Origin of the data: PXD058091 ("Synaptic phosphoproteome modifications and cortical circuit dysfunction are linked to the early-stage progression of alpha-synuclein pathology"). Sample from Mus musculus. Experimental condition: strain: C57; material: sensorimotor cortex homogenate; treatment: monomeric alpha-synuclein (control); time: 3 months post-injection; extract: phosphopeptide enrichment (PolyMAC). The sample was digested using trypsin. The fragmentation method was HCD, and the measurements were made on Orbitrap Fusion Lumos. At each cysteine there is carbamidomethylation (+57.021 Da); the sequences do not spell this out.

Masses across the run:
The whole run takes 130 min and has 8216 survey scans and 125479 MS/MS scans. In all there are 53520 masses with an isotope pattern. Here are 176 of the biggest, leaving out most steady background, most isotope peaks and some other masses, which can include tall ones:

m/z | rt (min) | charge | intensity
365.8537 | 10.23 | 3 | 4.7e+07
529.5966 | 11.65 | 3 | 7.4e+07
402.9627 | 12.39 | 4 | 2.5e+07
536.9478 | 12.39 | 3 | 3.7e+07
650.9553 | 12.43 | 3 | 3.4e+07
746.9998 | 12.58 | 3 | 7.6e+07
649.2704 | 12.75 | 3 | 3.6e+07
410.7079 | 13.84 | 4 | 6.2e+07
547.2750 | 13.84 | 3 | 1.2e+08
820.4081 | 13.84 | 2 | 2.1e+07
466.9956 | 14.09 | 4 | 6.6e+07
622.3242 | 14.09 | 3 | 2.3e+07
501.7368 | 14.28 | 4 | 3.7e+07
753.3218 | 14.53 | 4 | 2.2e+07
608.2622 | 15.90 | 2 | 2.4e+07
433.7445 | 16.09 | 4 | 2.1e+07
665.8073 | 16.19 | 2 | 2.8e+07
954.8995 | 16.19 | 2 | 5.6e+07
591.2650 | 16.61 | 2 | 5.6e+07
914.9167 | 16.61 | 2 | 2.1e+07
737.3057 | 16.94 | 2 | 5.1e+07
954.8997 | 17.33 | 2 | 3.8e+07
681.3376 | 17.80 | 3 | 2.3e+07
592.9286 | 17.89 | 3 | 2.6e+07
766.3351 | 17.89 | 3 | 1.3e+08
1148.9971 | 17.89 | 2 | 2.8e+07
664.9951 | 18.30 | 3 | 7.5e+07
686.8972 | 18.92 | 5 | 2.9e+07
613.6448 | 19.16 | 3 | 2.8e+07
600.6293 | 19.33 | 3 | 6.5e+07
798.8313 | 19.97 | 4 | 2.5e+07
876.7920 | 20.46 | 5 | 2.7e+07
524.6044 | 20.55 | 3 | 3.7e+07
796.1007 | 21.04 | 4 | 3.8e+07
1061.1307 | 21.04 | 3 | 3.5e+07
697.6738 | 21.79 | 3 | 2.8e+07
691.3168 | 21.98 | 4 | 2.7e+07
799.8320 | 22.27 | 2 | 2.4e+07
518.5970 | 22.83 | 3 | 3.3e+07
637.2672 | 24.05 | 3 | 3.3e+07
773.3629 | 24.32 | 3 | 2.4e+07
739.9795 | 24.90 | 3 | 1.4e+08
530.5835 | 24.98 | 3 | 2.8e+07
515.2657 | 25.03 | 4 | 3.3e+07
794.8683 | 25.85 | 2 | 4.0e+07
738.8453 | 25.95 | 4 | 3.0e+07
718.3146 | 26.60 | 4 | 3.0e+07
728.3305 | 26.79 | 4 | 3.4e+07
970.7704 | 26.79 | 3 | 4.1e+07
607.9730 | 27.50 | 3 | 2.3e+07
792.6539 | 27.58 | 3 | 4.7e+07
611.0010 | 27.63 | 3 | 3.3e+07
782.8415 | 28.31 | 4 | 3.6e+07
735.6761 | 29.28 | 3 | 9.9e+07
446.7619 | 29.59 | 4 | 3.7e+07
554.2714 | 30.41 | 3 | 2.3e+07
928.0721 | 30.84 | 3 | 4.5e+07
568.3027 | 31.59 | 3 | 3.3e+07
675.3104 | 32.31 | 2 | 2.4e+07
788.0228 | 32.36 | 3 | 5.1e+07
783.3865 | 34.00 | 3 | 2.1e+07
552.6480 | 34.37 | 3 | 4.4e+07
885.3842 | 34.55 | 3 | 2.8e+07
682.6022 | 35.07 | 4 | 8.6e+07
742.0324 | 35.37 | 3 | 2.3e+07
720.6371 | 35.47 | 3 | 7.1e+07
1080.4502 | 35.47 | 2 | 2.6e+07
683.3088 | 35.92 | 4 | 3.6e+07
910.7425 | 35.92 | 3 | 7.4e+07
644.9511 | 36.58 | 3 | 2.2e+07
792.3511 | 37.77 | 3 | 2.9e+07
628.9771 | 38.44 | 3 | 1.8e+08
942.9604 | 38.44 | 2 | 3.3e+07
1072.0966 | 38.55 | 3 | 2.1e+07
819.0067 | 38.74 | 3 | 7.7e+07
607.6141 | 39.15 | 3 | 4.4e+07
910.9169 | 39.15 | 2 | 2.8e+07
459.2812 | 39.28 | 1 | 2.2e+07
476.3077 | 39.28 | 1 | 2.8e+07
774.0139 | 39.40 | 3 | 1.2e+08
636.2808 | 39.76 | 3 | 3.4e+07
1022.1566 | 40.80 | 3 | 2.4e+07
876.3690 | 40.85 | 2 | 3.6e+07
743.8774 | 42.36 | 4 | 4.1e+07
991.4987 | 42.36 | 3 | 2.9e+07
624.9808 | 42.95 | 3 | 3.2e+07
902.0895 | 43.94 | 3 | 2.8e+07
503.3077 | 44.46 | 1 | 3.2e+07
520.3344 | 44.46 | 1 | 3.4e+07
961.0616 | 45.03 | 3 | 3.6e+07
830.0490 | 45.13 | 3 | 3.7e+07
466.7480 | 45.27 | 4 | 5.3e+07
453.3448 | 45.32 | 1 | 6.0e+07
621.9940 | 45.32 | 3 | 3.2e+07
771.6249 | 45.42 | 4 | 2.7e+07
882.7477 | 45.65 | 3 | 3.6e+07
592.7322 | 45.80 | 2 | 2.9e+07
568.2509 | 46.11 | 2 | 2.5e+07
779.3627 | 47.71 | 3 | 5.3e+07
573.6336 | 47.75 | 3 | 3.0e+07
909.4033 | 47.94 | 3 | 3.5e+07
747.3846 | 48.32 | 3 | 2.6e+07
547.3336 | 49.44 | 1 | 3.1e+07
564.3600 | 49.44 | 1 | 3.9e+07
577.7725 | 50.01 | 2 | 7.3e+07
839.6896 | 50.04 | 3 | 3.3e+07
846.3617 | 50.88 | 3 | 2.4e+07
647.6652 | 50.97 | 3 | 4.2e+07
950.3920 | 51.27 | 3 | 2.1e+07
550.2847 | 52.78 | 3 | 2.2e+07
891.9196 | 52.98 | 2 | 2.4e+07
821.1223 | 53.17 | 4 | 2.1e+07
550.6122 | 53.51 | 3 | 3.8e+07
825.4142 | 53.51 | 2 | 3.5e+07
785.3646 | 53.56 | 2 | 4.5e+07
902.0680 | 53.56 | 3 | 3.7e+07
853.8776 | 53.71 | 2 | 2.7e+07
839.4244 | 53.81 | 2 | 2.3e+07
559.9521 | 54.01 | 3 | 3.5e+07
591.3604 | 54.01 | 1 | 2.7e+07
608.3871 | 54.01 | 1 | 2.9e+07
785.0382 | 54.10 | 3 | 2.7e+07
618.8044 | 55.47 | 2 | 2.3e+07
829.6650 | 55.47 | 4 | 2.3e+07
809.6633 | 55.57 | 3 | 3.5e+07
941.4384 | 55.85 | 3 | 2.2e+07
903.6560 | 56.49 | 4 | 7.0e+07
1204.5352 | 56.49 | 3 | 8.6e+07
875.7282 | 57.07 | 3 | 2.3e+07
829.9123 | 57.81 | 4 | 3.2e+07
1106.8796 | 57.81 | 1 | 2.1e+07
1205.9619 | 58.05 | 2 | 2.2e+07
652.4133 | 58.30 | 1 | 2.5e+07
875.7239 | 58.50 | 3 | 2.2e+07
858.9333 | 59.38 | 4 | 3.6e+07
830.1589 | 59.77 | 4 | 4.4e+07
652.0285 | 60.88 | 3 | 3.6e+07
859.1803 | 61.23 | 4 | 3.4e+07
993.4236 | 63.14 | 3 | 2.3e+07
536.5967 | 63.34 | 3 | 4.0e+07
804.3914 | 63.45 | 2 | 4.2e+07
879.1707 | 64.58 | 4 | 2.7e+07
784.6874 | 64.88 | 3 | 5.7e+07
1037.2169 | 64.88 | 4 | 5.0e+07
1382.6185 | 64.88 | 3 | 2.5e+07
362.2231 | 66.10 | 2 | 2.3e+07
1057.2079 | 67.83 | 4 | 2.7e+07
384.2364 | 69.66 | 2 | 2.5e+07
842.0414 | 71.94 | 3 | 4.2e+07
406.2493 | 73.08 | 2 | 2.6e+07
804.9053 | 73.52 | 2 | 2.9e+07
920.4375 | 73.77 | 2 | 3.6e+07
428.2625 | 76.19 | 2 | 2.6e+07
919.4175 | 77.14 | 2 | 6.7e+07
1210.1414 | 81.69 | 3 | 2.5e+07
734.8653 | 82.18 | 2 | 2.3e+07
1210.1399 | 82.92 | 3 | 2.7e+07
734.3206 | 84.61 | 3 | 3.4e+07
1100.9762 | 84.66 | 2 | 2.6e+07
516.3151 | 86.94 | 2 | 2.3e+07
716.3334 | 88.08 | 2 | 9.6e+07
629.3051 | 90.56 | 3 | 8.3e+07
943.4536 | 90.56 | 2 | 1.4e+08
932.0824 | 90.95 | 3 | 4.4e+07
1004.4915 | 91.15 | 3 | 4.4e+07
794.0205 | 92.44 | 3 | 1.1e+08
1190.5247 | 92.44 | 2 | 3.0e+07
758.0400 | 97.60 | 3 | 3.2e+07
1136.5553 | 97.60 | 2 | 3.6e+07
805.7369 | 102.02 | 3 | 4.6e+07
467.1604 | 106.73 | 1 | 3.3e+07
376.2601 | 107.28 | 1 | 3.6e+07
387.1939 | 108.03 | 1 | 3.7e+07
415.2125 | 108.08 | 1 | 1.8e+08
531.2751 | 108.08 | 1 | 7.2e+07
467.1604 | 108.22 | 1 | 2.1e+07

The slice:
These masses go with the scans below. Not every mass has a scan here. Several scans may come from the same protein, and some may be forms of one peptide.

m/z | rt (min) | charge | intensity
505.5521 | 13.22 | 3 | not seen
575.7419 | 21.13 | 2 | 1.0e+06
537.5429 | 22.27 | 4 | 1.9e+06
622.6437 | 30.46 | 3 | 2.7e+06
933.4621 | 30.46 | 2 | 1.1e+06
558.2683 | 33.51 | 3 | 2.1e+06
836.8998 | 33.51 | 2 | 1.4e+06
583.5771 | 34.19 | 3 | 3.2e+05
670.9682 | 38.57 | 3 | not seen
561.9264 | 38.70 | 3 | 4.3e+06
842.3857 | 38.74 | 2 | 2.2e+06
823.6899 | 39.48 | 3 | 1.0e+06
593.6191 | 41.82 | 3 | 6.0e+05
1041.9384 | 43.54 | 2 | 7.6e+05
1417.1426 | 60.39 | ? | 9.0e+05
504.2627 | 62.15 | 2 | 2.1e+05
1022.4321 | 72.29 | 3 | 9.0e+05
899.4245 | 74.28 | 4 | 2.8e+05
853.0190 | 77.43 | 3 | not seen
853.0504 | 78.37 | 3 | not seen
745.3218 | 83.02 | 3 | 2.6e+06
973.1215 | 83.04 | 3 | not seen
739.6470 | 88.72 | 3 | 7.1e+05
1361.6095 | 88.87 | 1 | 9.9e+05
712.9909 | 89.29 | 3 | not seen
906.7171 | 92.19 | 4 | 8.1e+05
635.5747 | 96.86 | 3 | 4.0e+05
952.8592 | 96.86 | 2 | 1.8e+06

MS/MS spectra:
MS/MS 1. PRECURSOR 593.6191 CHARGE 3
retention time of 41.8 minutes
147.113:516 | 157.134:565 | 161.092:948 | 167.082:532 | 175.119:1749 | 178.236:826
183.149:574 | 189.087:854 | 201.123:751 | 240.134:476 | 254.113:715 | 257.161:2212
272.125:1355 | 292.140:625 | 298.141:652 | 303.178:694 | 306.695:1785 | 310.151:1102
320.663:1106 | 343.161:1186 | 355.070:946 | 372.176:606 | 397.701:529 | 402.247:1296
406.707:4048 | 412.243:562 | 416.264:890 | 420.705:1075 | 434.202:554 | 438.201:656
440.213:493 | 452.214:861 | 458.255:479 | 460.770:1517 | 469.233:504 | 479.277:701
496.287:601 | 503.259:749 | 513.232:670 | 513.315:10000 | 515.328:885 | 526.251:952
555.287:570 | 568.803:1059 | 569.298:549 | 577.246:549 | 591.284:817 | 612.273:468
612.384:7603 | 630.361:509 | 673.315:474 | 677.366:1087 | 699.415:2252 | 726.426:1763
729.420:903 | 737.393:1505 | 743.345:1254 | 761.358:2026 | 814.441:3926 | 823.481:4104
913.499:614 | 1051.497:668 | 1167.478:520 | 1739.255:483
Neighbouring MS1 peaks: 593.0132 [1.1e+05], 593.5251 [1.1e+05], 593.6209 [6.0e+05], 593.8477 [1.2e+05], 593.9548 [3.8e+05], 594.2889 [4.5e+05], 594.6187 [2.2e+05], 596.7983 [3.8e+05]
Explained peaks: a2+ at 161.092; y1+ at 175.119; b2+ at 189.087; y4++ at 257.161; b3-H2O+ at 272.125; y2+ at 303.178; y5++ at 306.695; b4-H2O+ at 343.161; y3+ at 416.264; b5-H2O+ at 440.213; y4-NH3+ at 496.287; y4+ at 513.315; y11-H3PO4++ at 568.803; y5+ at 612.384; y6+ at 699.415; y7+ at 814.441
Suggested sequence: TSTAPSS[Phospho]PGVDSVPLQR, probable; TSTAPS[Phospho]SPGVDSVPLQR, unlikely; TST[Phospho]APSSPGVDSVPLQR, unlikely
The peaks do not settle the modification site.
Protein: Catenin delta-2 (Ctnnd2, O35927)

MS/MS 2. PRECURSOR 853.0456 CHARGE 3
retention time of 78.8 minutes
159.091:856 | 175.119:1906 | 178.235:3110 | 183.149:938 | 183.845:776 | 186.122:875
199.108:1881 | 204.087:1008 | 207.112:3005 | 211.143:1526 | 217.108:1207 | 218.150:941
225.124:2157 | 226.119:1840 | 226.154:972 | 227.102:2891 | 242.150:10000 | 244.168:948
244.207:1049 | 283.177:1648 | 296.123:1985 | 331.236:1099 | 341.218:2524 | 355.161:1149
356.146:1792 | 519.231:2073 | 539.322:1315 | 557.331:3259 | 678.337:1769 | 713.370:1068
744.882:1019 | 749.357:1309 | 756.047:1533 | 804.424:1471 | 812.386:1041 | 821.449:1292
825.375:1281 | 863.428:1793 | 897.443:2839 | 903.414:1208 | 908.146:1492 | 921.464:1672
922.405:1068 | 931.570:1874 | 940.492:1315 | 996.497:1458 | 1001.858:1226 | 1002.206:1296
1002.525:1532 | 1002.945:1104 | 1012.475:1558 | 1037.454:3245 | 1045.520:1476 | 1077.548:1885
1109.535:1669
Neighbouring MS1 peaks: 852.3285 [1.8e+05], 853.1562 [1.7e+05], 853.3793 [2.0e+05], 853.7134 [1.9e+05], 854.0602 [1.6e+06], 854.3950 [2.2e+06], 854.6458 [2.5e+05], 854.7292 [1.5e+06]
Explained peaks: y2+ at 218.150; b2-NH3+ at 225.124; b2+ at 242.150; y3+ at 331.236; b3+ at 341.218; internal PEE at 356.146; y9++ at 519.231; b5+ at 539.322; y5+ at 557.331; y9+ at 1037.454
Suggested sequence: LQVPTPEEMSNLT[Phospho]PESS[Phospho]PELAK, possible; LQVPTPEEMS[Phospho]NLTPESS[Phospho]PELAK, unlikely; LQVPTPEEMSNLT[Phospho]PES[Phospho]SPELAK, unlikely; LQVPT[Phospho]PEEMSNLTPESS[Phospho]PELAK, unlikely
The peaks do not settle the modification site.
Protein: BR serine/threonine kinase 2 (Brsk2, G3UWV4), if the peptide is right

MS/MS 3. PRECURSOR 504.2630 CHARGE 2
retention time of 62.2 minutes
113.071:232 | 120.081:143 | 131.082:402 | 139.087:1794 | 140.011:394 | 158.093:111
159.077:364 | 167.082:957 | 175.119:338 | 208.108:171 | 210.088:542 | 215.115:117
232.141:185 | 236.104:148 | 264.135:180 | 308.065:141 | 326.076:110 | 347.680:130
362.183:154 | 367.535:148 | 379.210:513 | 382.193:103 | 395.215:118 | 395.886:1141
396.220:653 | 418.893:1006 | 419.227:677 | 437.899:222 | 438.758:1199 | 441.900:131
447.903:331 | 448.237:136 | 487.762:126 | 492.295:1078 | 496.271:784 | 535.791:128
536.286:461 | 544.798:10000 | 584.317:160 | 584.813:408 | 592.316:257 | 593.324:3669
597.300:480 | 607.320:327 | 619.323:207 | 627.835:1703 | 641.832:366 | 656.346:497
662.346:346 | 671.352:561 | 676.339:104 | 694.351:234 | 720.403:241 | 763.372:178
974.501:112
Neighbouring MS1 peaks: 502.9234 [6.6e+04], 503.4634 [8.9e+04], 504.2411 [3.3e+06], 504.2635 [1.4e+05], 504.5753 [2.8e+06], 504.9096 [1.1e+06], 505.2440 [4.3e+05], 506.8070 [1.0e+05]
Explained peaks: imm. F at 120.081; y1-NH3+ at 158.093; y1+ at 175.119; y2-NH3+ at 215.115; y2+ at 232.141; y3-NH3+ at 362.183; y3+ at 379.210; y4+ at 492.295
Suggested sequence: MPGMVLFGR, probable
Protein: Diacylglycerol lipase-beta (Daglb, Q91WC9)

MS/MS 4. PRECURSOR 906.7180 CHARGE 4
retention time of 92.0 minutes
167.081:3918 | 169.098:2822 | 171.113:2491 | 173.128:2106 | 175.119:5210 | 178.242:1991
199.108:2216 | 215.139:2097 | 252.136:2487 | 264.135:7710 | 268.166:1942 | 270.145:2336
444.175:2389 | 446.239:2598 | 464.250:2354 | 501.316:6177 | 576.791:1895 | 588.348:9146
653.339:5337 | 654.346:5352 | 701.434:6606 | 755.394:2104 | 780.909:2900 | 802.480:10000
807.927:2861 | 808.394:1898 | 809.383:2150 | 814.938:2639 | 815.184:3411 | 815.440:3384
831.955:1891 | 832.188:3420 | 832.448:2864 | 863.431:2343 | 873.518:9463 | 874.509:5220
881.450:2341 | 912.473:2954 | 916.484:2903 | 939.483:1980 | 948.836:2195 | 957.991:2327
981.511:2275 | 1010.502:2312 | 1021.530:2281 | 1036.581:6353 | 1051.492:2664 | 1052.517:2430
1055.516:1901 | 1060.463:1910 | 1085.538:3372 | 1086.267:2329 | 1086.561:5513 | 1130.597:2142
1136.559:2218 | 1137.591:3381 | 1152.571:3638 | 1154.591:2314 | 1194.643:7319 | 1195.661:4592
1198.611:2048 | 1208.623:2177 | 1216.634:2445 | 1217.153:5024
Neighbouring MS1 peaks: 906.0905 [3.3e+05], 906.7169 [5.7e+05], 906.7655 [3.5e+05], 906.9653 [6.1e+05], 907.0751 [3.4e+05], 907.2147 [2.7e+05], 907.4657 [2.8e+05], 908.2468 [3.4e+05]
Explained peaks: a2+ at 173.128; y1+ at 175.119; y7+++ at 268.166; b3-H3PO4+ at 270.145; b5-H3PO4+ at 464.250; y4+ at 501.316; y5+ at 588.348; y18+++ at 654.346; y6+ at 701.434; y7+ at 802.480; y8+ at 873.518; y9+ at 1036.581; b20-H2O++ at 1055.516; b10-H2O+ at 1060.463; y11+ at 1194.643; y23++ at 1216.634
Suggested sequence: VTS[Phospho]PPTVQSTISSSPIHQLSSTIGTYATLSPTKR picked at isotope +1, possible; VT[Phospho]SPPTVQSTISSSPIHQLSSTIGTYATLSPTKR picked at isotope +1, unlikely
The peaks do not settle the modification site.
Protein: Catenin delta-2 (Ctnnd2, O35927), if the peptide is right

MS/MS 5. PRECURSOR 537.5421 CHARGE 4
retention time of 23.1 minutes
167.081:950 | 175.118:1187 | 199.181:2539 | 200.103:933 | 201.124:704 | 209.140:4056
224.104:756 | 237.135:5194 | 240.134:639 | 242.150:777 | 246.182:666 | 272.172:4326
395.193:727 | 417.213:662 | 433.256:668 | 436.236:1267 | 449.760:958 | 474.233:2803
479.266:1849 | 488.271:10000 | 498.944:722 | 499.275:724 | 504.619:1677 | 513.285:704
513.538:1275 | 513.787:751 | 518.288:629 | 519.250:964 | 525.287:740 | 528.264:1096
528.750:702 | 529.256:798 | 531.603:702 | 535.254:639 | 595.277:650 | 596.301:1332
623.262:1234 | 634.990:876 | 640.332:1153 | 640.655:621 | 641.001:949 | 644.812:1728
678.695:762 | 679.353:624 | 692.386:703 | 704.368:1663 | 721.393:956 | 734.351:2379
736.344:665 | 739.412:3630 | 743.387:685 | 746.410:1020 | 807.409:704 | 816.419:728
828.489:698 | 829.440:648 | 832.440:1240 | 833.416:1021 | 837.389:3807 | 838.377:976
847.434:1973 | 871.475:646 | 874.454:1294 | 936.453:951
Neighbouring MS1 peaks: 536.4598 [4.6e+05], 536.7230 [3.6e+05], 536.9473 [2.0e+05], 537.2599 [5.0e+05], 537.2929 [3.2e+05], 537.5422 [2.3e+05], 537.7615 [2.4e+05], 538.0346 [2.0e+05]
Explained peaks: b2+ at 201.124; y2+ at 246.182; b14++ at 743.387; y16++ at 874.454
Suggested sequence: SIKADDKLISEEGVDSLTVK, unlikely
Protein: Mitochondrial proton/calcium exchanger protein (Letm1, Q9Z2I0), if the peptide is right

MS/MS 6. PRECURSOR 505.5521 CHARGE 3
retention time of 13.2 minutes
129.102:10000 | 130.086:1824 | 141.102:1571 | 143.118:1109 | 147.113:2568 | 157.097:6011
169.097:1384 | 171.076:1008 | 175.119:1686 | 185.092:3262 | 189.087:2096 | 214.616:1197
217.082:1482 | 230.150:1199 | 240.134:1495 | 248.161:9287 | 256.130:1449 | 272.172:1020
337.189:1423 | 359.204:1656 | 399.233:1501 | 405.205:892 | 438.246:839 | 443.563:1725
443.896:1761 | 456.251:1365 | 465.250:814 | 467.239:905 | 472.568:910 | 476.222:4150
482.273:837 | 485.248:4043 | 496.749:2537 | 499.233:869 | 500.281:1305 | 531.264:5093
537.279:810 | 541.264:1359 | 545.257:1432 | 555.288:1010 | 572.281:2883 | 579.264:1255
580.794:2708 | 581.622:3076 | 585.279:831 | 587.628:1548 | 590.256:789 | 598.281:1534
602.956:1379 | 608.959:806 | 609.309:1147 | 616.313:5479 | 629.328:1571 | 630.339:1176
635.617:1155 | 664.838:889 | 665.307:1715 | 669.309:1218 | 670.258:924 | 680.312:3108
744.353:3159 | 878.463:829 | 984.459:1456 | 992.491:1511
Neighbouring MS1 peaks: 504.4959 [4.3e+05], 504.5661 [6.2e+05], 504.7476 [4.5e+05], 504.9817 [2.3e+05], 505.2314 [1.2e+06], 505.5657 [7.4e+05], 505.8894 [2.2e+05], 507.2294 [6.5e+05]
Explained peaks: y1+ at 175.119; y4-H3PO4++ at 214.616; y3+ at 359.204; b3+ at 399.233; b4-H2O+ at 482.273; y5-H3PO4+ at 485.248; b4+ at 500.281; y6-H3PO4+ at 572.281; b5+ at 629.328; y6+ at 670.258; b6+ at 744.353
Suggested sequence: RLETEDTSGS[Phospho]PSR, probable
Protein: Lamin-B2 (Lmnb2, P21619)

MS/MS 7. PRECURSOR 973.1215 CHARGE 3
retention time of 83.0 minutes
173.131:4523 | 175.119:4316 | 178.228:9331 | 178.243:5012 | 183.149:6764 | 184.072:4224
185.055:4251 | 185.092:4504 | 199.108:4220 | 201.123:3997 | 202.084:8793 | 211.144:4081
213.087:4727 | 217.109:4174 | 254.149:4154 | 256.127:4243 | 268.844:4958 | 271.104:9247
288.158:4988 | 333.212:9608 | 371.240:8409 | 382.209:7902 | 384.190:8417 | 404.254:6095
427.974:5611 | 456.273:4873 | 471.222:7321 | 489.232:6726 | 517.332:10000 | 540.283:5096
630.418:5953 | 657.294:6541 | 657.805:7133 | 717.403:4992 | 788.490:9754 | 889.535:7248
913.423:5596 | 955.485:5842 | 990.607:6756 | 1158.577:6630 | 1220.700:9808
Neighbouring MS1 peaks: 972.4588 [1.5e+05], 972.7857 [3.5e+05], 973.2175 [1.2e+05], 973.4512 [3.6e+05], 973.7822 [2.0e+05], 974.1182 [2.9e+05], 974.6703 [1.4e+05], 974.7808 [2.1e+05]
Explained peaks: b2-H2O+ at 184.072; b2-NH3+ at 185.055; b2+ at 202.084; b3-H2O+ at 271.104; internal SSL at 288.158; y3+ at 333.212; internal PGLN at 382.209; b4-H2O+ at 384.190; y4+ at 404.254; b5-H2O+ at 471.222; b5+ at 489.232; y5+ at 517.332; y6+ at 630.418; y8+ at 788.490; y9+ at 889.535
Suggested sequence: NSSLSPGLNTSNGDGSET[Phospho]ETTSAILASVK, unlikely; NSSLSPGLNTSNGDGS[Phospho]ETETTSAILASVK, unlikely; NSSLSPGLNTS[Phospho]NGDGSETETTSAILASVK, unlikely; NSSLSPGLNT[Phospho]SNGDGSETETTSAILASVK, unlikely
The peaks do not settle the modification site.
Protein: Catenin delta-2 (Ctnnd2, O35927), if the peptide is right

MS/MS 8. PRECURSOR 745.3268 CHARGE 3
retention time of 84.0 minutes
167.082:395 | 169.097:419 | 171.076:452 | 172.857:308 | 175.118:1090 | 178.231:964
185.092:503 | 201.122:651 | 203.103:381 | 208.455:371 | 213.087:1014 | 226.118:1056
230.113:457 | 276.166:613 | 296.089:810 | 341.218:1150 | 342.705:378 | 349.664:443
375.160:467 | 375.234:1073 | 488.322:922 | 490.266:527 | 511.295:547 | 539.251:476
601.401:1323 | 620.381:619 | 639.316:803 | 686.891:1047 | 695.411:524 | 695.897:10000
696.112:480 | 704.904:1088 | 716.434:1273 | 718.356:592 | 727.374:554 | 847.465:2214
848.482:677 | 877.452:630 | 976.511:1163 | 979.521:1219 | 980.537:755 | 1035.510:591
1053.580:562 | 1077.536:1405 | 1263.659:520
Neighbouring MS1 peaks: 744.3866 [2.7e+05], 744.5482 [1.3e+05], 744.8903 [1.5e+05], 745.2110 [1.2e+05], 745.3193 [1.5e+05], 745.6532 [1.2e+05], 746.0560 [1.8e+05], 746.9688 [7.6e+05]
Explained peaks: y1+ at 175.118; y2+ at 276.166; y3+ at 375.234; y4+ at 488.322; y5+ at 601.401; y6+ at 716.434; y7+ at 847.465; y8+ at 976.511
Suggested sequence: QSLNS[Phospho]PS[Phospho]PGETEMDLLVTR, likely; QS[Phospho]LNSPS[Phospho]PGETEMDLLVTR, unlikely; QS[Phospho]LNS[Phospho]PSPGETEMDLLVTR, unlikely
The peaks do not settle the modification site.
Protein: RIKEN cDNA D430041D05 gene (D430041D05Rik, A0A2R8VKG2)

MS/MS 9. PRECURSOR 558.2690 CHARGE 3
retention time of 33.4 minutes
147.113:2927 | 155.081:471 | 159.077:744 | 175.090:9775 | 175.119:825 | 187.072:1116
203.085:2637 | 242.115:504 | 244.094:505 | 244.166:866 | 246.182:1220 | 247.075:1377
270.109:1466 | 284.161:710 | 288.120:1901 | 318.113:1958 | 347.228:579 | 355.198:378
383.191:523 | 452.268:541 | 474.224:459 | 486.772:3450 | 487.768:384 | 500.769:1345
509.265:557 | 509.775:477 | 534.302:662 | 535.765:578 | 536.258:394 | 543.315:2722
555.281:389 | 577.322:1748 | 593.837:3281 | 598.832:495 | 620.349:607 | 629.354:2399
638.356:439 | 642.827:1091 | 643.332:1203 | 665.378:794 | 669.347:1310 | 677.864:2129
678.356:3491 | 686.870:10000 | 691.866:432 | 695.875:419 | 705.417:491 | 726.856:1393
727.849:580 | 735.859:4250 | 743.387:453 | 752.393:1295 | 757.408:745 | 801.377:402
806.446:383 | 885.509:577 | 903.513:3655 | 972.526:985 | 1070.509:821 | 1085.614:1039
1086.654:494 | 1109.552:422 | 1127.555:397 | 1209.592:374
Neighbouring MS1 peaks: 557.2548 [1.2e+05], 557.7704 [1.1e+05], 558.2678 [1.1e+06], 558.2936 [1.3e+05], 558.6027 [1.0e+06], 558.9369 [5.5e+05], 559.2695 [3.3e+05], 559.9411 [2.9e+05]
Explained peaks: y1+ at 147.113; internal DA-CO at 159.077; a2+ at 175.090; internal DA at 187.072; b2+ at 203.085; y2+ at 246.182; internal MD at 247.075; internal DAT-H2O at 270.109; internal DAT at 288.120; b3+ at 318.113; y3+ at 347.228; y8++ at 452.268; y9-H3PO4++ at 486.772; y9++ at 535.765; y10-H3PO4++ at 543.315; y5+ at 577.322; y11-H3PO4++ at 593.837; y12-H3PO4++ at 629.354; y11++ at 642.827; y11++ iso1 at 643.332; y12-H2O++ at 669.347; y12++ at 678.356; y13-H3PO4++ at 686.870; y6+ at 705.417; y13-H2O++ at 726.856; y13++ at 735.859; y14-H3PO4++ at 752.393; y14++ at 801.377; y8-H2O+ at 885.509; y8+ at 903.513; y9-H3PO4+ at 972.526; y9+ at 1070.509; y10-H3PO4+ at 1085.614
Suggested sequence: AMDATLS[Phospho]PTKTETVK, confident
Protein: Microtubule-actin cross-linking factor 1, isoforms 1/2/3/4 (Macf1, Q9QXZ0)

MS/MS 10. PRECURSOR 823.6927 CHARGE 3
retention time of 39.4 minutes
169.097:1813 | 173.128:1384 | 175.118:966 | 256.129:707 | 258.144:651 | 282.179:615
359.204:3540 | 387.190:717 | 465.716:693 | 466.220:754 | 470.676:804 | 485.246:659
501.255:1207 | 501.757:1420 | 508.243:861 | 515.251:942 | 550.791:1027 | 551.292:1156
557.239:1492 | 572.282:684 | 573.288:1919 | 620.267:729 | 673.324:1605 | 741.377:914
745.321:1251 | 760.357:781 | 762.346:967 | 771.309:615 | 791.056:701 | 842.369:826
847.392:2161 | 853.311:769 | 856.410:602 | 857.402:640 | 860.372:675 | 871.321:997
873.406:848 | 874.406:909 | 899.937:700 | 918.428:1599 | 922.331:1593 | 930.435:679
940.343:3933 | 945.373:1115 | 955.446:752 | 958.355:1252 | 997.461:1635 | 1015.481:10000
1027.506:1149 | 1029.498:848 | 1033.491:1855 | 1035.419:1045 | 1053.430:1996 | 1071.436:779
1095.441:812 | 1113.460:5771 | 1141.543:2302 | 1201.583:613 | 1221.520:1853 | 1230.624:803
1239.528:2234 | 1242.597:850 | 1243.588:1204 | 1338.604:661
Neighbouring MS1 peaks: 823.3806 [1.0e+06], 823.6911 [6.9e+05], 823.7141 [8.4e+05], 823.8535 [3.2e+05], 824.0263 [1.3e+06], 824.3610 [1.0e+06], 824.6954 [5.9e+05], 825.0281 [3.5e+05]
Explained peaks: internal PA at 169.097; y1+ at 175.118; internal PAS at 256.129; y3+ at 359.204; b8-H2O++ at 470.676; y5-H3PO4+ at 485.246; y11-H3PO4++ at 508.243; y11++ at 557.239; y6-H3PO4+ at 572.282; b11-H2O++ at 620.267; y7-H3PO4+ at 673.324; y8-H3PO4+ at 760.357; y7+ at 771.309; y9-H3PO4+ at 847.392; b7-H2O+ at 853.311; b8-H3PO4+ at 860.372; b7+ at 871.321; y10-H3PO4+ at 918.428; b8-H2O+ at 940.343; y9+ at 945.373; b8+ at 958.355; y11-H3PO4+ at 1015.481; b9-H2O+ at 1053.430; b9+ at 1071.436; y11-H2O+ at 1095.441; y11+ at 1113.460; y13-H3PO4+ at 1201.583; b11-H2O+ at 1239.528; b12-H2O+ at 1338.604
Suggested sequence: ETRTS[Phospho]SESIVSVPASSTSGS[Phospho]PSR, unlikely; ET[Phospho]RTSSESIVSVPASSTSGS[Phospho]PSR, unlikely; ETRT[Phospho]SSESIVSVPASSTSGS[Phospho]PSR, unlikely; ETRTSS[Phospho]ESIVSVPASSTSGS[Phospho]PSR, unlikely
The peaks do not settle the modification site.
Protein: Actin-binding LIM protein 2 (Ablim2, Q8BL65)

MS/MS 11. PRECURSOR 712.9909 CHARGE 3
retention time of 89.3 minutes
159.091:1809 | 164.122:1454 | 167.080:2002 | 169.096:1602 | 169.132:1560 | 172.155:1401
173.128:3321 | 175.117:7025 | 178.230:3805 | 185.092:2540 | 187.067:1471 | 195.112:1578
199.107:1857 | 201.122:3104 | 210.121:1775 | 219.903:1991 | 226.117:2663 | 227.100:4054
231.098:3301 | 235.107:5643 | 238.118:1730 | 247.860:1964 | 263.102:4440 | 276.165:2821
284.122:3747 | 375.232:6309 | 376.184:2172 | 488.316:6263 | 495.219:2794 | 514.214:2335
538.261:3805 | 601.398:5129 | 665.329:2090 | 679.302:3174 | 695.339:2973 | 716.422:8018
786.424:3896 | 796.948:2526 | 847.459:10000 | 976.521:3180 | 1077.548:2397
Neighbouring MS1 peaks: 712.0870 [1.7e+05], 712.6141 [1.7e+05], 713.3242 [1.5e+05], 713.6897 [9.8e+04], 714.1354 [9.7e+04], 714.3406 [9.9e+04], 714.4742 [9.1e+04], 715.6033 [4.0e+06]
Explained peaks: internal PS-H2O at 167.080; internal SL-CO at 173.128; y1+ at 175.117; internal PS at 185.092; internal SL at 201.122; internal ET at 231.098; y2+ at 276.165; internal PGE at 284.122; y3+ at 375.232; y4+ at 488.316; b5-H3PO4+ at 495.219; y5+ at 601.398; b7-H3PO4+ at 679.302; y6+ at 716.422; y7+ at 847.459; y8+ at 976.521; y9+ at 1077.548
Suggested sequence: [Gln->pyro-Glu]-QSLNS[Phospho]PSPGETEMDLLVTR, likely; [Gln->pyro-Glu]-QS[Phospho]LNSPSPGETEMDLLVTR, unlikely; [Gln->pyro-Glu]-QSLNSPS[Phospho]PGETEMDLLVTR, unlikely
The peaks do not settle the modification site.
Protein: RIKEN cDNA D430041D05 gene (D430041D05Rik, A0A2R8VKG2)

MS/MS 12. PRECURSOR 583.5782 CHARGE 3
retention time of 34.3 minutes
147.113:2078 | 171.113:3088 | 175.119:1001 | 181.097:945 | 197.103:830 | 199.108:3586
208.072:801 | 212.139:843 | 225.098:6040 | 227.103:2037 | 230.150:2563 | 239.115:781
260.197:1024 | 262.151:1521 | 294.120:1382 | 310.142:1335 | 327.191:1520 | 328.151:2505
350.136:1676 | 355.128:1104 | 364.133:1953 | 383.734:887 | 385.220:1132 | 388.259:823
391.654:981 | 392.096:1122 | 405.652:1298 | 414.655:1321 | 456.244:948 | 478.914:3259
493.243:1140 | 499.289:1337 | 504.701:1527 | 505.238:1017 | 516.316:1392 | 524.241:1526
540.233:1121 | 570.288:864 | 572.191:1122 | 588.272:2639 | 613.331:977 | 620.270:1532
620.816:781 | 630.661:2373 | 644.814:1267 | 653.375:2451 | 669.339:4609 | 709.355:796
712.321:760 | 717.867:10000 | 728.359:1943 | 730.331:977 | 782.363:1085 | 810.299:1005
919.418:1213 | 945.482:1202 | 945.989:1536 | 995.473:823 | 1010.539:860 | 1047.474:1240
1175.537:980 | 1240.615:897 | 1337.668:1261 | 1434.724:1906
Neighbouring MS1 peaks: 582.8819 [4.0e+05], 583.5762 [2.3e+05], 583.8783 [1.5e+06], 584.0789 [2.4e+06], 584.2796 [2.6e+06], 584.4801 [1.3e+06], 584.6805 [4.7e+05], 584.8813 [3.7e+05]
Explained peaks: y1+ at 175.119; y2+ at 262.151; b3+ at 385.220; y4+ at 505.238; b5+ at 613.331; y5+ at 620.270; b6+ at 728.359
Suggested sequence: RLDVEDS[Phospho]SFDQDSR, possible; RLDVEDSS[Phospho]FDQDSR, possible
The peaks do not settle the modification site.
Protein: Actin-binding LIM protein 2 (Ablim2, Q8BL65)

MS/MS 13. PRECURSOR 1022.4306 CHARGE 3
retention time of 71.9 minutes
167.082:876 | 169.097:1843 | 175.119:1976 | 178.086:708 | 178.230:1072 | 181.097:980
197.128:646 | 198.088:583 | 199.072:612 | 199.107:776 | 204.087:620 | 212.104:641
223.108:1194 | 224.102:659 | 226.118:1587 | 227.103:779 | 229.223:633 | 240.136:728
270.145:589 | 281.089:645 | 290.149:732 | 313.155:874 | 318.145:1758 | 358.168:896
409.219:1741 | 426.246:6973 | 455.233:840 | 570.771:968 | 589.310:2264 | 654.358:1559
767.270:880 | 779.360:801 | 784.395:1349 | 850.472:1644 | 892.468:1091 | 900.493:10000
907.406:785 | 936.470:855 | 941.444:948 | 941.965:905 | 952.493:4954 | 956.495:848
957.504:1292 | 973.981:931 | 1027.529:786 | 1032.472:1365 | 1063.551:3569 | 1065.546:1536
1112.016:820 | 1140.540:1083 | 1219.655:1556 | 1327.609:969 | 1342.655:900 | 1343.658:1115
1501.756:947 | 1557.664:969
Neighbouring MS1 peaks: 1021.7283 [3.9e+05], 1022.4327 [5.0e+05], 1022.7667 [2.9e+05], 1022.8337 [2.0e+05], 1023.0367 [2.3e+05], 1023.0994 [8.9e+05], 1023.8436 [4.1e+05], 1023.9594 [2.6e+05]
Explained peaks: y1+ at 175.119; a2+ at 223.108; internal PGY at 318.145; y4-NH3+ at 409.219; y4+ at 426.246; y5+ at 589.310; y16-H3PO4++ at 892.468; y8+ at 900.493; y9+ at 1063.551
Suggested sequence: YSPGYCSSDS[Phospho]PLDS[Phospho]PTKYPTLYPPGR, unlikely; YS[Phospho]PGYCSSDSPLDS[Phospho]PTKYPTLYPPGR, unlikely
The peaks do not settle the modification site.
Protein: Diacylglycerol lipase-beta (Daglb, Q91WC9), if the peptide is right

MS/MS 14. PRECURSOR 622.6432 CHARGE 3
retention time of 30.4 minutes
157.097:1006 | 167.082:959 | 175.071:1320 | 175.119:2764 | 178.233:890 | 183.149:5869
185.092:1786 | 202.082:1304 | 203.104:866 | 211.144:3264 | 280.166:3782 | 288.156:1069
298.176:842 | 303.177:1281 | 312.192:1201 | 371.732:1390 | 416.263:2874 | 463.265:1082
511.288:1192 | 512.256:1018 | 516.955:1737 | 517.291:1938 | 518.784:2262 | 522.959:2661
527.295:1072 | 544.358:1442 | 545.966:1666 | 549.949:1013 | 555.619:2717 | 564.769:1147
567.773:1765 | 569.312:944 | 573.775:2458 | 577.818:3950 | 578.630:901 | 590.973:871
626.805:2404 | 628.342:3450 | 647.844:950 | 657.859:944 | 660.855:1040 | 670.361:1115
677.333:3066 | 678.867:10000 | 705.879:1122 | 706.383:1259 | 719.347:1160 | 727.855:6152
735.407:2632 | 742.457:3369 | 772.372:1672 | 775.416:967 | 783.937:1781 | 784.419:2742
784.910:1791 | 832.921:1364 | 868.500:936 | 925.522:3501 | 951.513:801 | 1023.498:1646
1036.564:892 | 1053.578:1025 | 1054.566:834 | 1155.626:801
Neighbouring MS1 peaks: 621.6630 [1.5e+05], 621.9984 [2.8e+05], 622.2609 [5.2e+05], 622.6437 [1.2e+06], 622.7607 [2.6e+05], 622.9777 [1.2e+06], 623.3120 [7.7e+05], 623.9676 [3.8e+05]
Explained peaks: internal SP-CO at 157.097; internal SP-H2O at 167.082; y1+ at 175.119; internal PL-CO at 183.149; internal SP at 185.092; b3+ at 202.082; internal TT at 203.104; internal PL at 211.144; internal SPL-H2O at 280.166; internal SPL at 298.176; y2+ at 303.177; internal PLT at 312.192; y6++ at 371.732; y3+ at 416.263; y9-H3PO4++ at 463.265; y9++ at 512.256; y10-H3PO4++ at 527.295; y4+ at 544.358; y15+++ at 555.619; y10-NH3++ at 567.773; y11-H3PO4++ at 577.818; y11++ at 626.805; y12-H3PO4++ at 628.342; y12++ at 677.333; y13-H3PO4++ at 678.867; y13-NH3++ at 719.347; y13++ at 727.855; y14-H3PO4++ at 735.407; y6+ at 742.457; y15-H3PO4++ at 783.937; y15++ at 832.921; y8-H3PO4+ at 868.500; y9-H3PO4+ at 925.522; y9+ at 1023.498; y10-H3PO4+ at 1053.578
Suggested sequence: GGSPLTTTQGGS[Phospho]PTKLQR, confident
Protein: Catenin delta-2 (Ctnnd2, O35927)

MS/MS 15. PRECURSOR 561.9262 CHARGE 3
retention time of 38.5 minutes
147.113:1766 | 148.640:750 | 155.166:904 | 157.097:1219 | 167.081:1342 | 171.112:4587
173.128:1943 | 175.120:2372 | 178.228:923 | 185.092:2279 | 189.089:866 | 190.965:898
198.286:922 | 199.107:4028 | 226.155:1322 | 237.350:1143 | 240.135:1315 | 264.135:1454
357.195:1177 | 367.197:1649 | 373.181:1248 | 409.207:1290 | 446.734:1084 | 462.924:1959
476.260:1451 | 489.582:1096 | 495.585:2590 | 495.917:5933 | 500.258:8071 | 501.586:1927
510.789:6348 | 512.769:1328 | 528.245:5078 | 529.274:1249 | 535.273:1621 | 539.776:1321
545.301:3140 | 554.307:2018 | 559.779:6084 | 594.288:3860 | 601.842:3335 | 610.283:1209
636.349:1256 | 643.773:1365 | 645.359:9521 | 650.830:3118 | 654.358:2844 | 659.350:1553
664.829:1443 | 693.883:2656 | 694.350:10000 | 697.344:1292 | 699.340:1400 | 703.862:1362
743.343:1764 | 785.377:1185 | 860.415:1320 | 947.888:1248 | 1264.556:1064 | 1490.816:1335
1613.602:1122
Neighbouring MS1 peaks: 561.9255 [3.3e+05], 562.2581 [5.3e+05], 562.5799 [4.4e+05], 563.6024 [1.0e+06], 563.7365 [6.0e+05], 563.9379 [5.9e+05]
Explained peaks: a2+ at 171.112; y1+ at 175.120; b2+ at 199.107; y4+ at 500.258; y9-H3PO4++ at 510.789; y13+++ at 528.245; precursor-H3PO4+++ at 529.274; y9++ at 559.779; y10-H3PO4++ at 594.288; y11-H3PO4++ at 650.830; y12-H3PO4++ at 694.350; y12++ at 743.343; b11-NH3+ at 1264.556
Suggested sequence: TPSIS[Phospho]PVRVS[Phospho]PNNR, probable
Protein: Catenin delta-2 (Ctnnd2, O35927)

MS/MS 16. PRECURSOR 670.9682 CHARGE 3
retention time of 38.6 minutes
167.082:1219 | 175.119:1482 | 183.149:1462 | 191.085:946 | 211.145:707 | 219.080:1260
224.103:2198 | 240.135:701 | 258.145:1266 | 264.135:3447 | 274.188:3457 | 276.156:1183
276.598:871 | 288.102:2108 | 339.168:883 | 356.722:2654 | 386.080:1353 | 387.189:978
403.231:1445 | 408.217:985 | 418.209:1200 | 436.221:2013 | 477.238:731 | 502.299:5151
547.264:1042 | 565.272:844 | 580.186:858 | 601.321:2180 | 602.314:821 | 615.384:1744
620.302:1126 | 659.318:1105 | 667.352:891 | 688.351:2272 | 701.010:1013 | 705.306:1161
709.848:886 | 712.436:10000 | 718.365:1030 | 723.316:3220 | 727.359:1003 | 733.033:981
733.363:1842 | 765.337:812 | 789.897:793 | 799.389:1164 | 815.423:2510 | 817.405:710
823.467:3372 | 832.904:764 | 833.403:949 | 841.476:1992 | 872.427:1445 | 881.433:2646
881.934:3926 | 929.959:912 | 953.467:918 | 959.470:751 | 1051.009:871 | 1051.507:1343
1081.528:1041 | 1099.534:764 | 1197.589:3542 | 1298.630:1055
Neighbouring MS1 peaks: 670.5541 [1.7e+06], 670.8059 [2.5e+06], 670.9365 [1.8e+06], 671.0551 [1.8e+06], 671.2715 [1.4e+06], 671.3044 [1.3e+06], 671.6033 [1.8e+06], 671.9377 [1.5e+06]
Explained peaks: y1+ at 175.119; y2+ at 274.188; y3+ at 403.231; y7++ at 408.217; y7+ at 815.423; y10-H3PO4+ at 1099.534
Suggested sequence: GHSETSTLS[Phospho]SQPSIDEVR picked at isotope +1, unlikely; GHSETSTLSS[Phospho]QPSIDEVR picked at isotope +1, unlikely; GHSETS[Phospho]TLSSQPSIDEVR picked at isotope +1, unlikely; GHS[Phospho]ETSTLSSQPSIDEVR picked at isotope +1, unlikely
The peaks do not settle the modification site.
Protein: RIKEN cDNA D430041D05 gene (D430041D05Rik, A0A2R8VKG2), if the peptide is right

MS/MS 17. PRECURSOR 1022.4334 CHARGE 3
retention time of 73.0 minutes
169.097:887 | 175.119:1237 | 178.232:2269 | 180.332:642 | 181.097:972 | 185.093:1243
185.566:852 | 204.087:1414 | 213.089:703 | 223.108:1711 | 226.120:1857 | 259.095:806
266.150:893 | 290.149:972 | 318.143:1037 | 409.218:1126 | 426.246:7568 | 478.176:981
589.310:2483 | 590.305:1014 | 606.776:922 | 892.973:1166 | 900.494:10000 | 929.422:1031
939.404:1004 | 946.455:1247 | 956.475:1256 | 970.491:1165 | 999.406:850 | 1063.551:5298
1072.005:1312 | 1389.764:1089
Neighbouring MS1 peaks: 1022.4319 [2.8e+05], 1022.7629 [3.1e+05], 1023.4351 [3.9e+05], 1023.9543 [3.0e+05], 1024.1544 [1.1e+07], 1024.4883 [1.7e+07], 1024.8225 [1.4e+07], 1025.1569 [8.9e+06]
Explained peaks: y1+ at 175.119; internal SP at 185.093; internal PGY at 318.143; y4-NH3+ at 409.218; y4+ at 426.246; internal PGYC at 478.176; y5+ at 589.310; y8+ at 900.494; y9+ at 1063.551; y12+ at 1389.764
Suggested sequence: YS[Phospho]PGYCSSDSPLDS[Phospho]PTKYPTLYPPGR, unlikely; YS[Phospho]PGYCSSDS[Phospho]PLDSPTKYPTLYPPGR, unlikely; YSPGYCSSDS[Phospho]PLDS[Phospho]PTKYPTLYPPGR, unlikely
The peaks do not settle the modification site.
Protein: Diacylglycerol lipase-beta (Daglb, Q91WC9), if the peptide is right

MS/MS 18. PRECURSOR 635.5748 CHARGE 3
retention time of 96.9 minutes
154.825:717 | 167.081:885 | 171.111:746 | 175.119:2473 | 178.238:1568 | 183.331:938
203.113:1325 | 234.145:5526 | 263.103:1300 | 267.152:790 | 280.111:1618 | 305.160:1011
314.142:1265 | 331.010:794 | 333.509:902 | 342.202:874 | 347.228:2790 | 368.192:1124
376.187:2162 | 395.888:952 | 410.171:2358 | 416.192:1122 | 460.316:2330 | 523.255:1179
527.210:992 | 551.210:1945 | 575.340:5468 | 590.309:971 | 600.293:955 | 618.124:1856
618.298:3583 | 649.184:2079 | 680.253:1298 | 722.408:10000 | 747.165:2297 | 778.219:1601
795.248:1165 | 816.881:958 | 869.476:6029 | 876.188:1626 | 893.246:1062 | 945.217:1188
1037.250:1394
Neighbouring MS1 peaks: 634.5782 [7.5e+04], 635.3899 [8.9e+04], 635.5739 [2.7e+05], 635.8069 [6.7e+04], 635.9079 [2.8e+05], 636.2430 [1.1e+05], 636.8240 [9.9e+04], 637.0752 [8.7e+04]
Explained peaks: y2+ at 234.145; internal FD at 263.103; internal DLL at 342.202; y3+ at 347.228; internal FDL at 376.187; internal FFD at 410.171; y4+ at 460.316; internal FFDL at 523.255; y5+ at 575.340; b5+ at 618.124; b6-H3PO4+ at 649.184; y6+ at 722.408; b6+ at 747.165; y7+ at 869.476
Suggested sequence: APS[Phospho]S[Phospho]DEECFFDLLSK, confident
Protein: G-protein-signaling modulator 1 (Gpsm1, Q6IR34)

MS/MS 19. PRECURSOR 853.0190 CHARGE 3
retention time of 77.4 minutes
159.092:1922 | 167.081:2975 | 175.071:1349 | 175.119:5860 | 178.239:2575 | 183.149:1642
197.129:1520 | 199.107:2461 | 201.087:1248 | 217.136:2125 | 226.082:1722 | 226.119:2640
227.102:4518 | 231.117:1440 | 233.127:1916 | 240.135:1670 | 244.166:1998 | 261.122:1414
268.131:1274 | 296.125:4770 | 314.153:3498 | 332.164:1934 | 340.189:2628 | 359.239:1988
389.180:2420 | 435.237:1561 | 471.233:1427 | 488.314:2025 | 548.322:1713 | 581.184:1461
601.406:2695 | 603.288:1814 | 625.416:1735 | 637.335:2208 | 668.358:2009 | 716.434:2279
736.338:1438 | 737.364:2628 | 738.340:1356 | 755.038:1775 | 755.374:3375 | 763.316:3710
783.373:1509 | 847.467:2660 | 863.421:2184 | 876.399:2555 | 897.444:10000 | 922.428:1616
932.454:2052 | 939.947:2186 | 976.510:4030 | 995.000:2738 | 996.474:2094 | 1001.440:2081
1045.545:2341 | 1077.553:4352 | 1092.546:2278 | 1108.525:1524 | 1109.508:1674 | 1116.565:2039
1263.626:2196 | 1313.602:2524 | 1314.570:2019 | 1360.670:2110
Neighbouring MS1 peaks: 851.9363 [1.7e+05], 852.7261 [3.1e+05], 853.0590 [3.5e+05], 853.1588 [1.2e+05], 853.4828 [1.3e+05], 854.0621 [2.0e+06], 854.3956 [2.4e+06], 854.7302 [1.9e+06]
Explained peaks: y1+ at 175.119; y4+ at 488.314; y5+ at 601.406; b6-H3PO4+ at 668.358; y6+ at 716.434; y7+ at 847.467; y8+ at 976.510; y9+ at 1077.553; y11+ at 1263.626; y12+ at 1360.670
Suggested sequence: S[Phospho]RQSLNS[Phospho]PS[Phospho]PGETEMDLLVTR, possible; SRQS[Phospho]LNS[Phospho]PS[Phospho]PGETEMDLLVTR, possible
The peaks do not settle the modification site.
Protein: RIKEN cDNA D430041D05 gene (D430041D05Rik, A0A2R8VKG2)

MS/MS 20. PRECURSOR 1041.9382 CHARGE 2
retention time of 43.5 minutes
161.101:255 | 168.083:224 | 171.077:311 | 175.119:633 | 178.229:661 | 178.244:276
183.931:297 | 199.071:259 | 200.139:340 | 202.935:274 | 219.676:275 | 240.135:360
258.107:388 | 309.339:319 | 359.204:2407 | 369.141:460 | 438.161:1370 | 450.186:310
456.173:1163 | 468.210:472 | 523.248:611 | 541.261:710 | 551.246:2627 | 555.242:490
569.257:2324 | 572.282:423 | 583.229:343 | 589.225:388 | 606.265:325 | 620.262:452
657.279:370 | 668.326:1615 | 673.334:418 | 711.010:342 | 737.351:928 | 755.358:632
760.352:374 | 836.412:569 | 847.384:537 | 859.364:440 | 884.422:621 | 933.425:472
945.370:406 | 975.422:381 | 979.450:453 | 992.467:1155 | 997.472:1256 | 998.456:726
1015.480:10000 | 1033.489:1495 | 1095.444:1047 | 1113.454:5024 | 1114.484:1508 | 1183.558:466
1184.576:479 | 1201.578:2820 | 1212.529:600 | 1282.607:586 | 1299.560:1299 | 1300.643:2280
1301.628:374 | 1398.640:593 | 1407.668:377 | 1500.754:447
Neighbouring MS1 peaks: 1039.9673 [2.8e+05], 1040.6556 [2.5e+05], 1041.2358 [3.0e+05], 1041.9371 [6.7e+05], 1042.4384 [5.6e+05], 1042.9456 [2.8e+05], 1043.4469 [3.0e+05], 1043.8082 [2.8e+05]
Explained peaks: b2-H3PO4+ at 171.077; y1+ at 175.119; b3-H3PO4+ at 258.107; y3+ at 359.204; y6-H3PO4+ at 572.282; y5+ at 583.229; y7-H3PO4+ at 673.334; y9-H3PO4+ at 847.384; y9+ at 945.370; y11-H3PO4+ at 1015.480; y11-H2O+ at 1095.444; y11+ at 1113.454; y13-H3PO4+ at 1201.578; y12+ at 1212.529; y13+ at 1299.560; y14-H3PO4+ at 1300.643; y14+ at 1398.640
Suggested sequence: TS[Phospho]SESIVSVPASSTSGS[Phospho]PSR, possible; TSS[Phospho]ESIVSVPASSTSGS[Phospho]PSR, unlikely; T[Phospho]SSESIVSVPASSTSGS[Phospho]PSR, unlikely
The peaks do not settle the modification site.
Protein: Actin-binding LIM protein 2 (Ablim2, Q8BL65)

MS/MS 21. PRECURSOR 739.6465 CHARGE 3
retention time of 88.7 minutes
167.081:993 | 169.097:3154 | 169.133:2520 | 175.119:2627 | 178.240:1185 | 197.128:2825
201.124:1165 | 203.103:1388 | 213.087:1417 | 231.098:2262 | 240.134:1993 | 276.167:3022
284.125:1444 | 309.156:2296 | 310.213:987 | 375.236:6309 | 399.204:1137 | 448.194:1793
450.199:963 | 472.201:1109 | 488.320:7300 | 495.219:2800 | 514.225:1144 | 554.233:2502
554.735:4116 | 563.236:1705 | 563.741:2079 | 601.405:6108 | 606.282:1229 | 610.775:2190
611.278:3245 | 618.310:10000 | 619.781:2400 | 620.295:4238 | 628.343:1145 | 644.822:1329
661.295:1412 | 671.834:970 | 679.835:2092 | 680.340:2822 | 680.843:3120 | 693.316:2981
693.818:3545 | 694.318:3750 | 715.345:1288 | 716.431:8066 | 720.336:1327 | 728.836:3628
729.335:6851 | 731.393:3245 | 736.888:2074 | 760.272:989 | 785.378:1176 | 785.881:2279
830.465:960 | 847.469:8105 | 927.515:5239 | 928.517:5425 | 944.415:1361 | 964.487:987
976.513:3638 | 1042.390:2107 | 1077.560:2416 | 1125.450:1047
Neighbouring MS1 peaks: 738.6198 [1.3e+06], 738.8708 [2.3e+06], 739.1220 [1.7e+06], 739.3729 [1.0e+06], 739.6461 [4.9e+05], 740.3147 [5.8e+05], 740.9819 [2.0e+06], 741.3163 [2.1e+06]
Explained peaks: y1+ at 175.119; y2+ at 276.167; internal PGE at 284.125; y3+ at 375.236; y4+ at 488.320; b5-H3PO4+ at 495.219; y5+ at 601.405; y12-H2O++ at 671.834; y12++ at 680.843; y6+ at 716.431; y7+ at 847.469; y8+ at 976.513; b10-H3PO4+ at 1042.390; y9+ at 1077.560
Suggested sequence: [Gln->pyro-Glu]-QSLNS[Phospho]PS[Phospho]PGETEMDLLVTR, likely; [Gln->pyro-Glu]-QS[Phospho]LNSPS[Phospho]PGETEMDLLVTR, unlikely
The peaks do not settle the modification site.
Protein: RIKEN cDNA D430041D05 gene (D430041D05Rik, A0A2R8VKG2)

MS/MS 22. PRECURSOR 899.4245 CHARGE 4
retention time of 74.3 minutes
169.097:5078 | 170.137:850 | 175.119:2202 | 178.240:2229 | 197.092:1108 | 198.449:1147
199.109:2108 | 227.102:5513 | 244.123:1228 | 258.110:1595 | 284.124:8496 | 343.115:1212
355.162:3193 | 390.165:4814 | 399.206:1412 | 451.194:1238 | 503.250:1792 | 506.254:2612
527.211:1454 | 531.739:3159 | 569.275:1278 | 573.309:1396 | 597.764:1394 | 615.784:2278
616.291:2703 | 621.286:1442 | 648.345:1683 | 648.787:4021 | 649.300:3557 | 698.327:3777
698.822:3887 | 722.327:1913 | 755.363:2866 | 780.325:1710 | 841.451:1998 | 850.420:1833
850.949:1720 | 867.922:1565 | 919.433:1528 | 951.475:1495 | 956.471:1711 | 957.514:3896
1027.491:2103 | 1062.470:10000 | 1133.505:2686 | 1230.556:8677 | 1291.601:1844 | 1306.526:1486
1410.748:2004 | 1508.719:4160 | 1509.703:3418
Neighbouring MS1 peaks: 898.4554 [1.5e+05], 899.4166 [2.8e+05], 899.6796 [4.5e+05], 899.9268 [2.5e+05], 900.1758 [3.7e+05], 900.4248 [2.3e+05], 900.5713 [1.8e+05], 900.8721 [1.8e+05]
Explained peaks: internal ADA at 258.110; internal PAD at 284.124; internal PADA at 355.162; internal PEY at 390.165; internal LPEY at 503.250; y5+ at 506.254; y10++ at 531.739; y12++ at 615.784; y12++ iso1 at 616.291; y6+ at 621.286; b12++ at 648.787; b13++ at 698.327; y7+ at 722.327; b16++ at 867.922; y10+ at 1062.470; y11+ at 1133.505; y12+ at 1230.556; b14-H3PO4+ at 1410.748; b14+ at 1508.719
Suggested sequence: SLHTAS[Phospho]PSHGIQVLPEYLPADAPAPDQTDSSGQK, possible; S[Phospho]LHTASPSHGIQVLPEYLPADAPAPDQTDSSGQK, unlikely; SLHT[Phospho]ASPSHGIQVLPEYLPADAPAPDQTDSSGQK, unlikely
The peaks do not settle the modification site.
Protein: Membrane-associated guanylate kinase, WW and PDZ domain-containing protein 1 (Magi1, Q6RHR9)

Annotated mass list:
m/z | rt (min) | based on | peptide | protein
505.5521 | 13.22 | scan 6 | RLETEDTSGS[Phospho]PSR | Lmnb2
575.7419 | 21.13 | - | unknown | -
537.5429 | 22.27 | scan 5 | SIKADDKLISEEGVDSLTVK (only a guess) | Letm1, if the peptide is right
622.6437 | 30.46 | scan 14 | GGSPLTTTQGGS[Phospho]PTKLQR | Ctnnd2
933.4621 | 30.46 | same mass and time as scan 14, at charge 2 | GGSPLTTTQGGS[Phospho]PTKLQR | Ctnnd2
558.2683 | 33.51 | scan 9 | AMDATLS[Phospho]PTKTETVK | Macf1
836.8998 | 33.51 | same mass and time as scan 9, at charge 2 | AMDATLS[Phospho]PTKTETVK | Macf1
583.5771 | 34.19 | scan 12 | RLDVEDS[Phospho]SFDQDSR (site uncertain) | Ablim2
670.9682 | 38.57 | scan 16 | GHSETSTLS[Phospho]SQPSIDEVR picked at isotope +1 (only a guess) | RIKEN cDNA D430041D05 gene (A0A2R8VKG2), if the peptide is right
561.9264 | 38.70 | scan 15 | TPSIS[Phospho]PVRVS[Phospho]PNNR | Ctnnd2
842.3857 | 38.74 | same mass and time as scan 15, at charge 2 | TPSIS[Phospho]PVRVS[Phospho]PNNR | Ctnnd2
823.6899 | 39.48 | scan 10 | ETRTS[Phospho]SESIVSVPASSTSGS[Phospho]PSR (site uncertain) | Ablim2
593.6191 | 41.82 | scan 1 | TSTAPSS[Phospho]PGVDSVPLQR (site uncertain) | Ctnnd2
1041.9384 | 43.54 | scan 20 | TS[Phospho]SESIVSVPASSTSGS[Phospho]PSR (site uncertain) | Ablim2
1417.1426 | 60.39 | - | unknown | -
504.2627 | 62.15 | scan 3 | MPGMVLFGR | Daglb
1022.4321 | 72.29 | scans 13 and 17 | YSPGYCSSDS[Phospho]PLDS[Phospho]PTKYPTLYPPGR (only a guess) | Daglb, if the peptide is right
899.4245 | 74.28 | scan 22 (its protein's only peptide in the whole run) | SLHTAS[Phospho]PSHGIQVLPEYLPADAPAPDQTDSSGQK (site uncertain) | Magi1 (rests on one peptide)
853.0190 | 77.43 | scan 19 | S[Phospho]RQSLNS[Phospho]PS[Phospho]PGETEMDLLVTR (site uncertain) | RIKEN cDNA D430041D05 gene (A0A2R8VKG2)
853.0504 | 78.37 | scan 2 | LQVPTPEEMSNLT[Phospho]PESS[Phospho]PELAK (only a guess) | Brsk2, if the peptide is right
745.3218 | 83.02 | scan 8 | QSLNS[Phospho]PS[Phospho]PGETEMDLLVTR (site uncertain) | RIKEN cDNA D430041D05 gene (A0A2R8VKG2)
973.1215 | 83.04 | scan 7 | NSSLSPGLNTSNGDGSET[Phospho]ETTSAILASVK (only a guess) | Ctnnd2, if the peptide is right
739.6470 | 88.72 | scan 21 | [Gln->pyro-Glu]-QSLNS[Phospho]PS[Phospho]PGETEMDLLVTR (site uncertain) | RIKEN cDNA D430041D05 gene (A0A2R8VKG2)
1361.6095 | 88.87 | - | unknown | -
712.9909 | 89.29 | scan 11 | [Gln->pyro-Glu]-QSLNS[Phospho]PSPGETEMDLLVTR (site uncertain) | RIKEN cDNA D430041D05 gene (A0A2R8VKG2)
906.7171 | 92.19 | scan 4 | VTS[Phospho]PPTVQSTISSSPIHQLSSTIGTYATLSPTKR picked at isotope +1 (uncertain) | Ctnnd2, if the peptide is right
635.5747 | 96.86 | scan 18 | APS[Phospho]S[Phospho]DEECFFDLLSK | Gpsm1
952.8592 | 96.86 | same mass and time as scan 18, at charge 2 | APS[Phospho]S[Phospho]DEECFFDLLSK | Gpsm1

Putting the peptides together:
- Scans 1, 14 and 15: 3 peptides of Catenin delta-2 (Ctnnd2, O35927). These scans cover residues 262-279, 452-468 and 1078-1091 of its 1247 residues. Scans 4 and 7 may belong here too.
- Scans 8, 11, 19 and 21: 2 peptides of RIKEN cDNA D430041D05 gene (D430041D05Rik, A0A2R8VKG2). These scans cover residues 1723-1743 of its 2099 residues. Scan 16 may belong here too.
- Scans 10, 12 and 20: 3 peptides of Actin-binding LIM protein 2 (Ablim2, Q8BL65). These scans cover residues 275-297 and 446-459 of its 612 residues.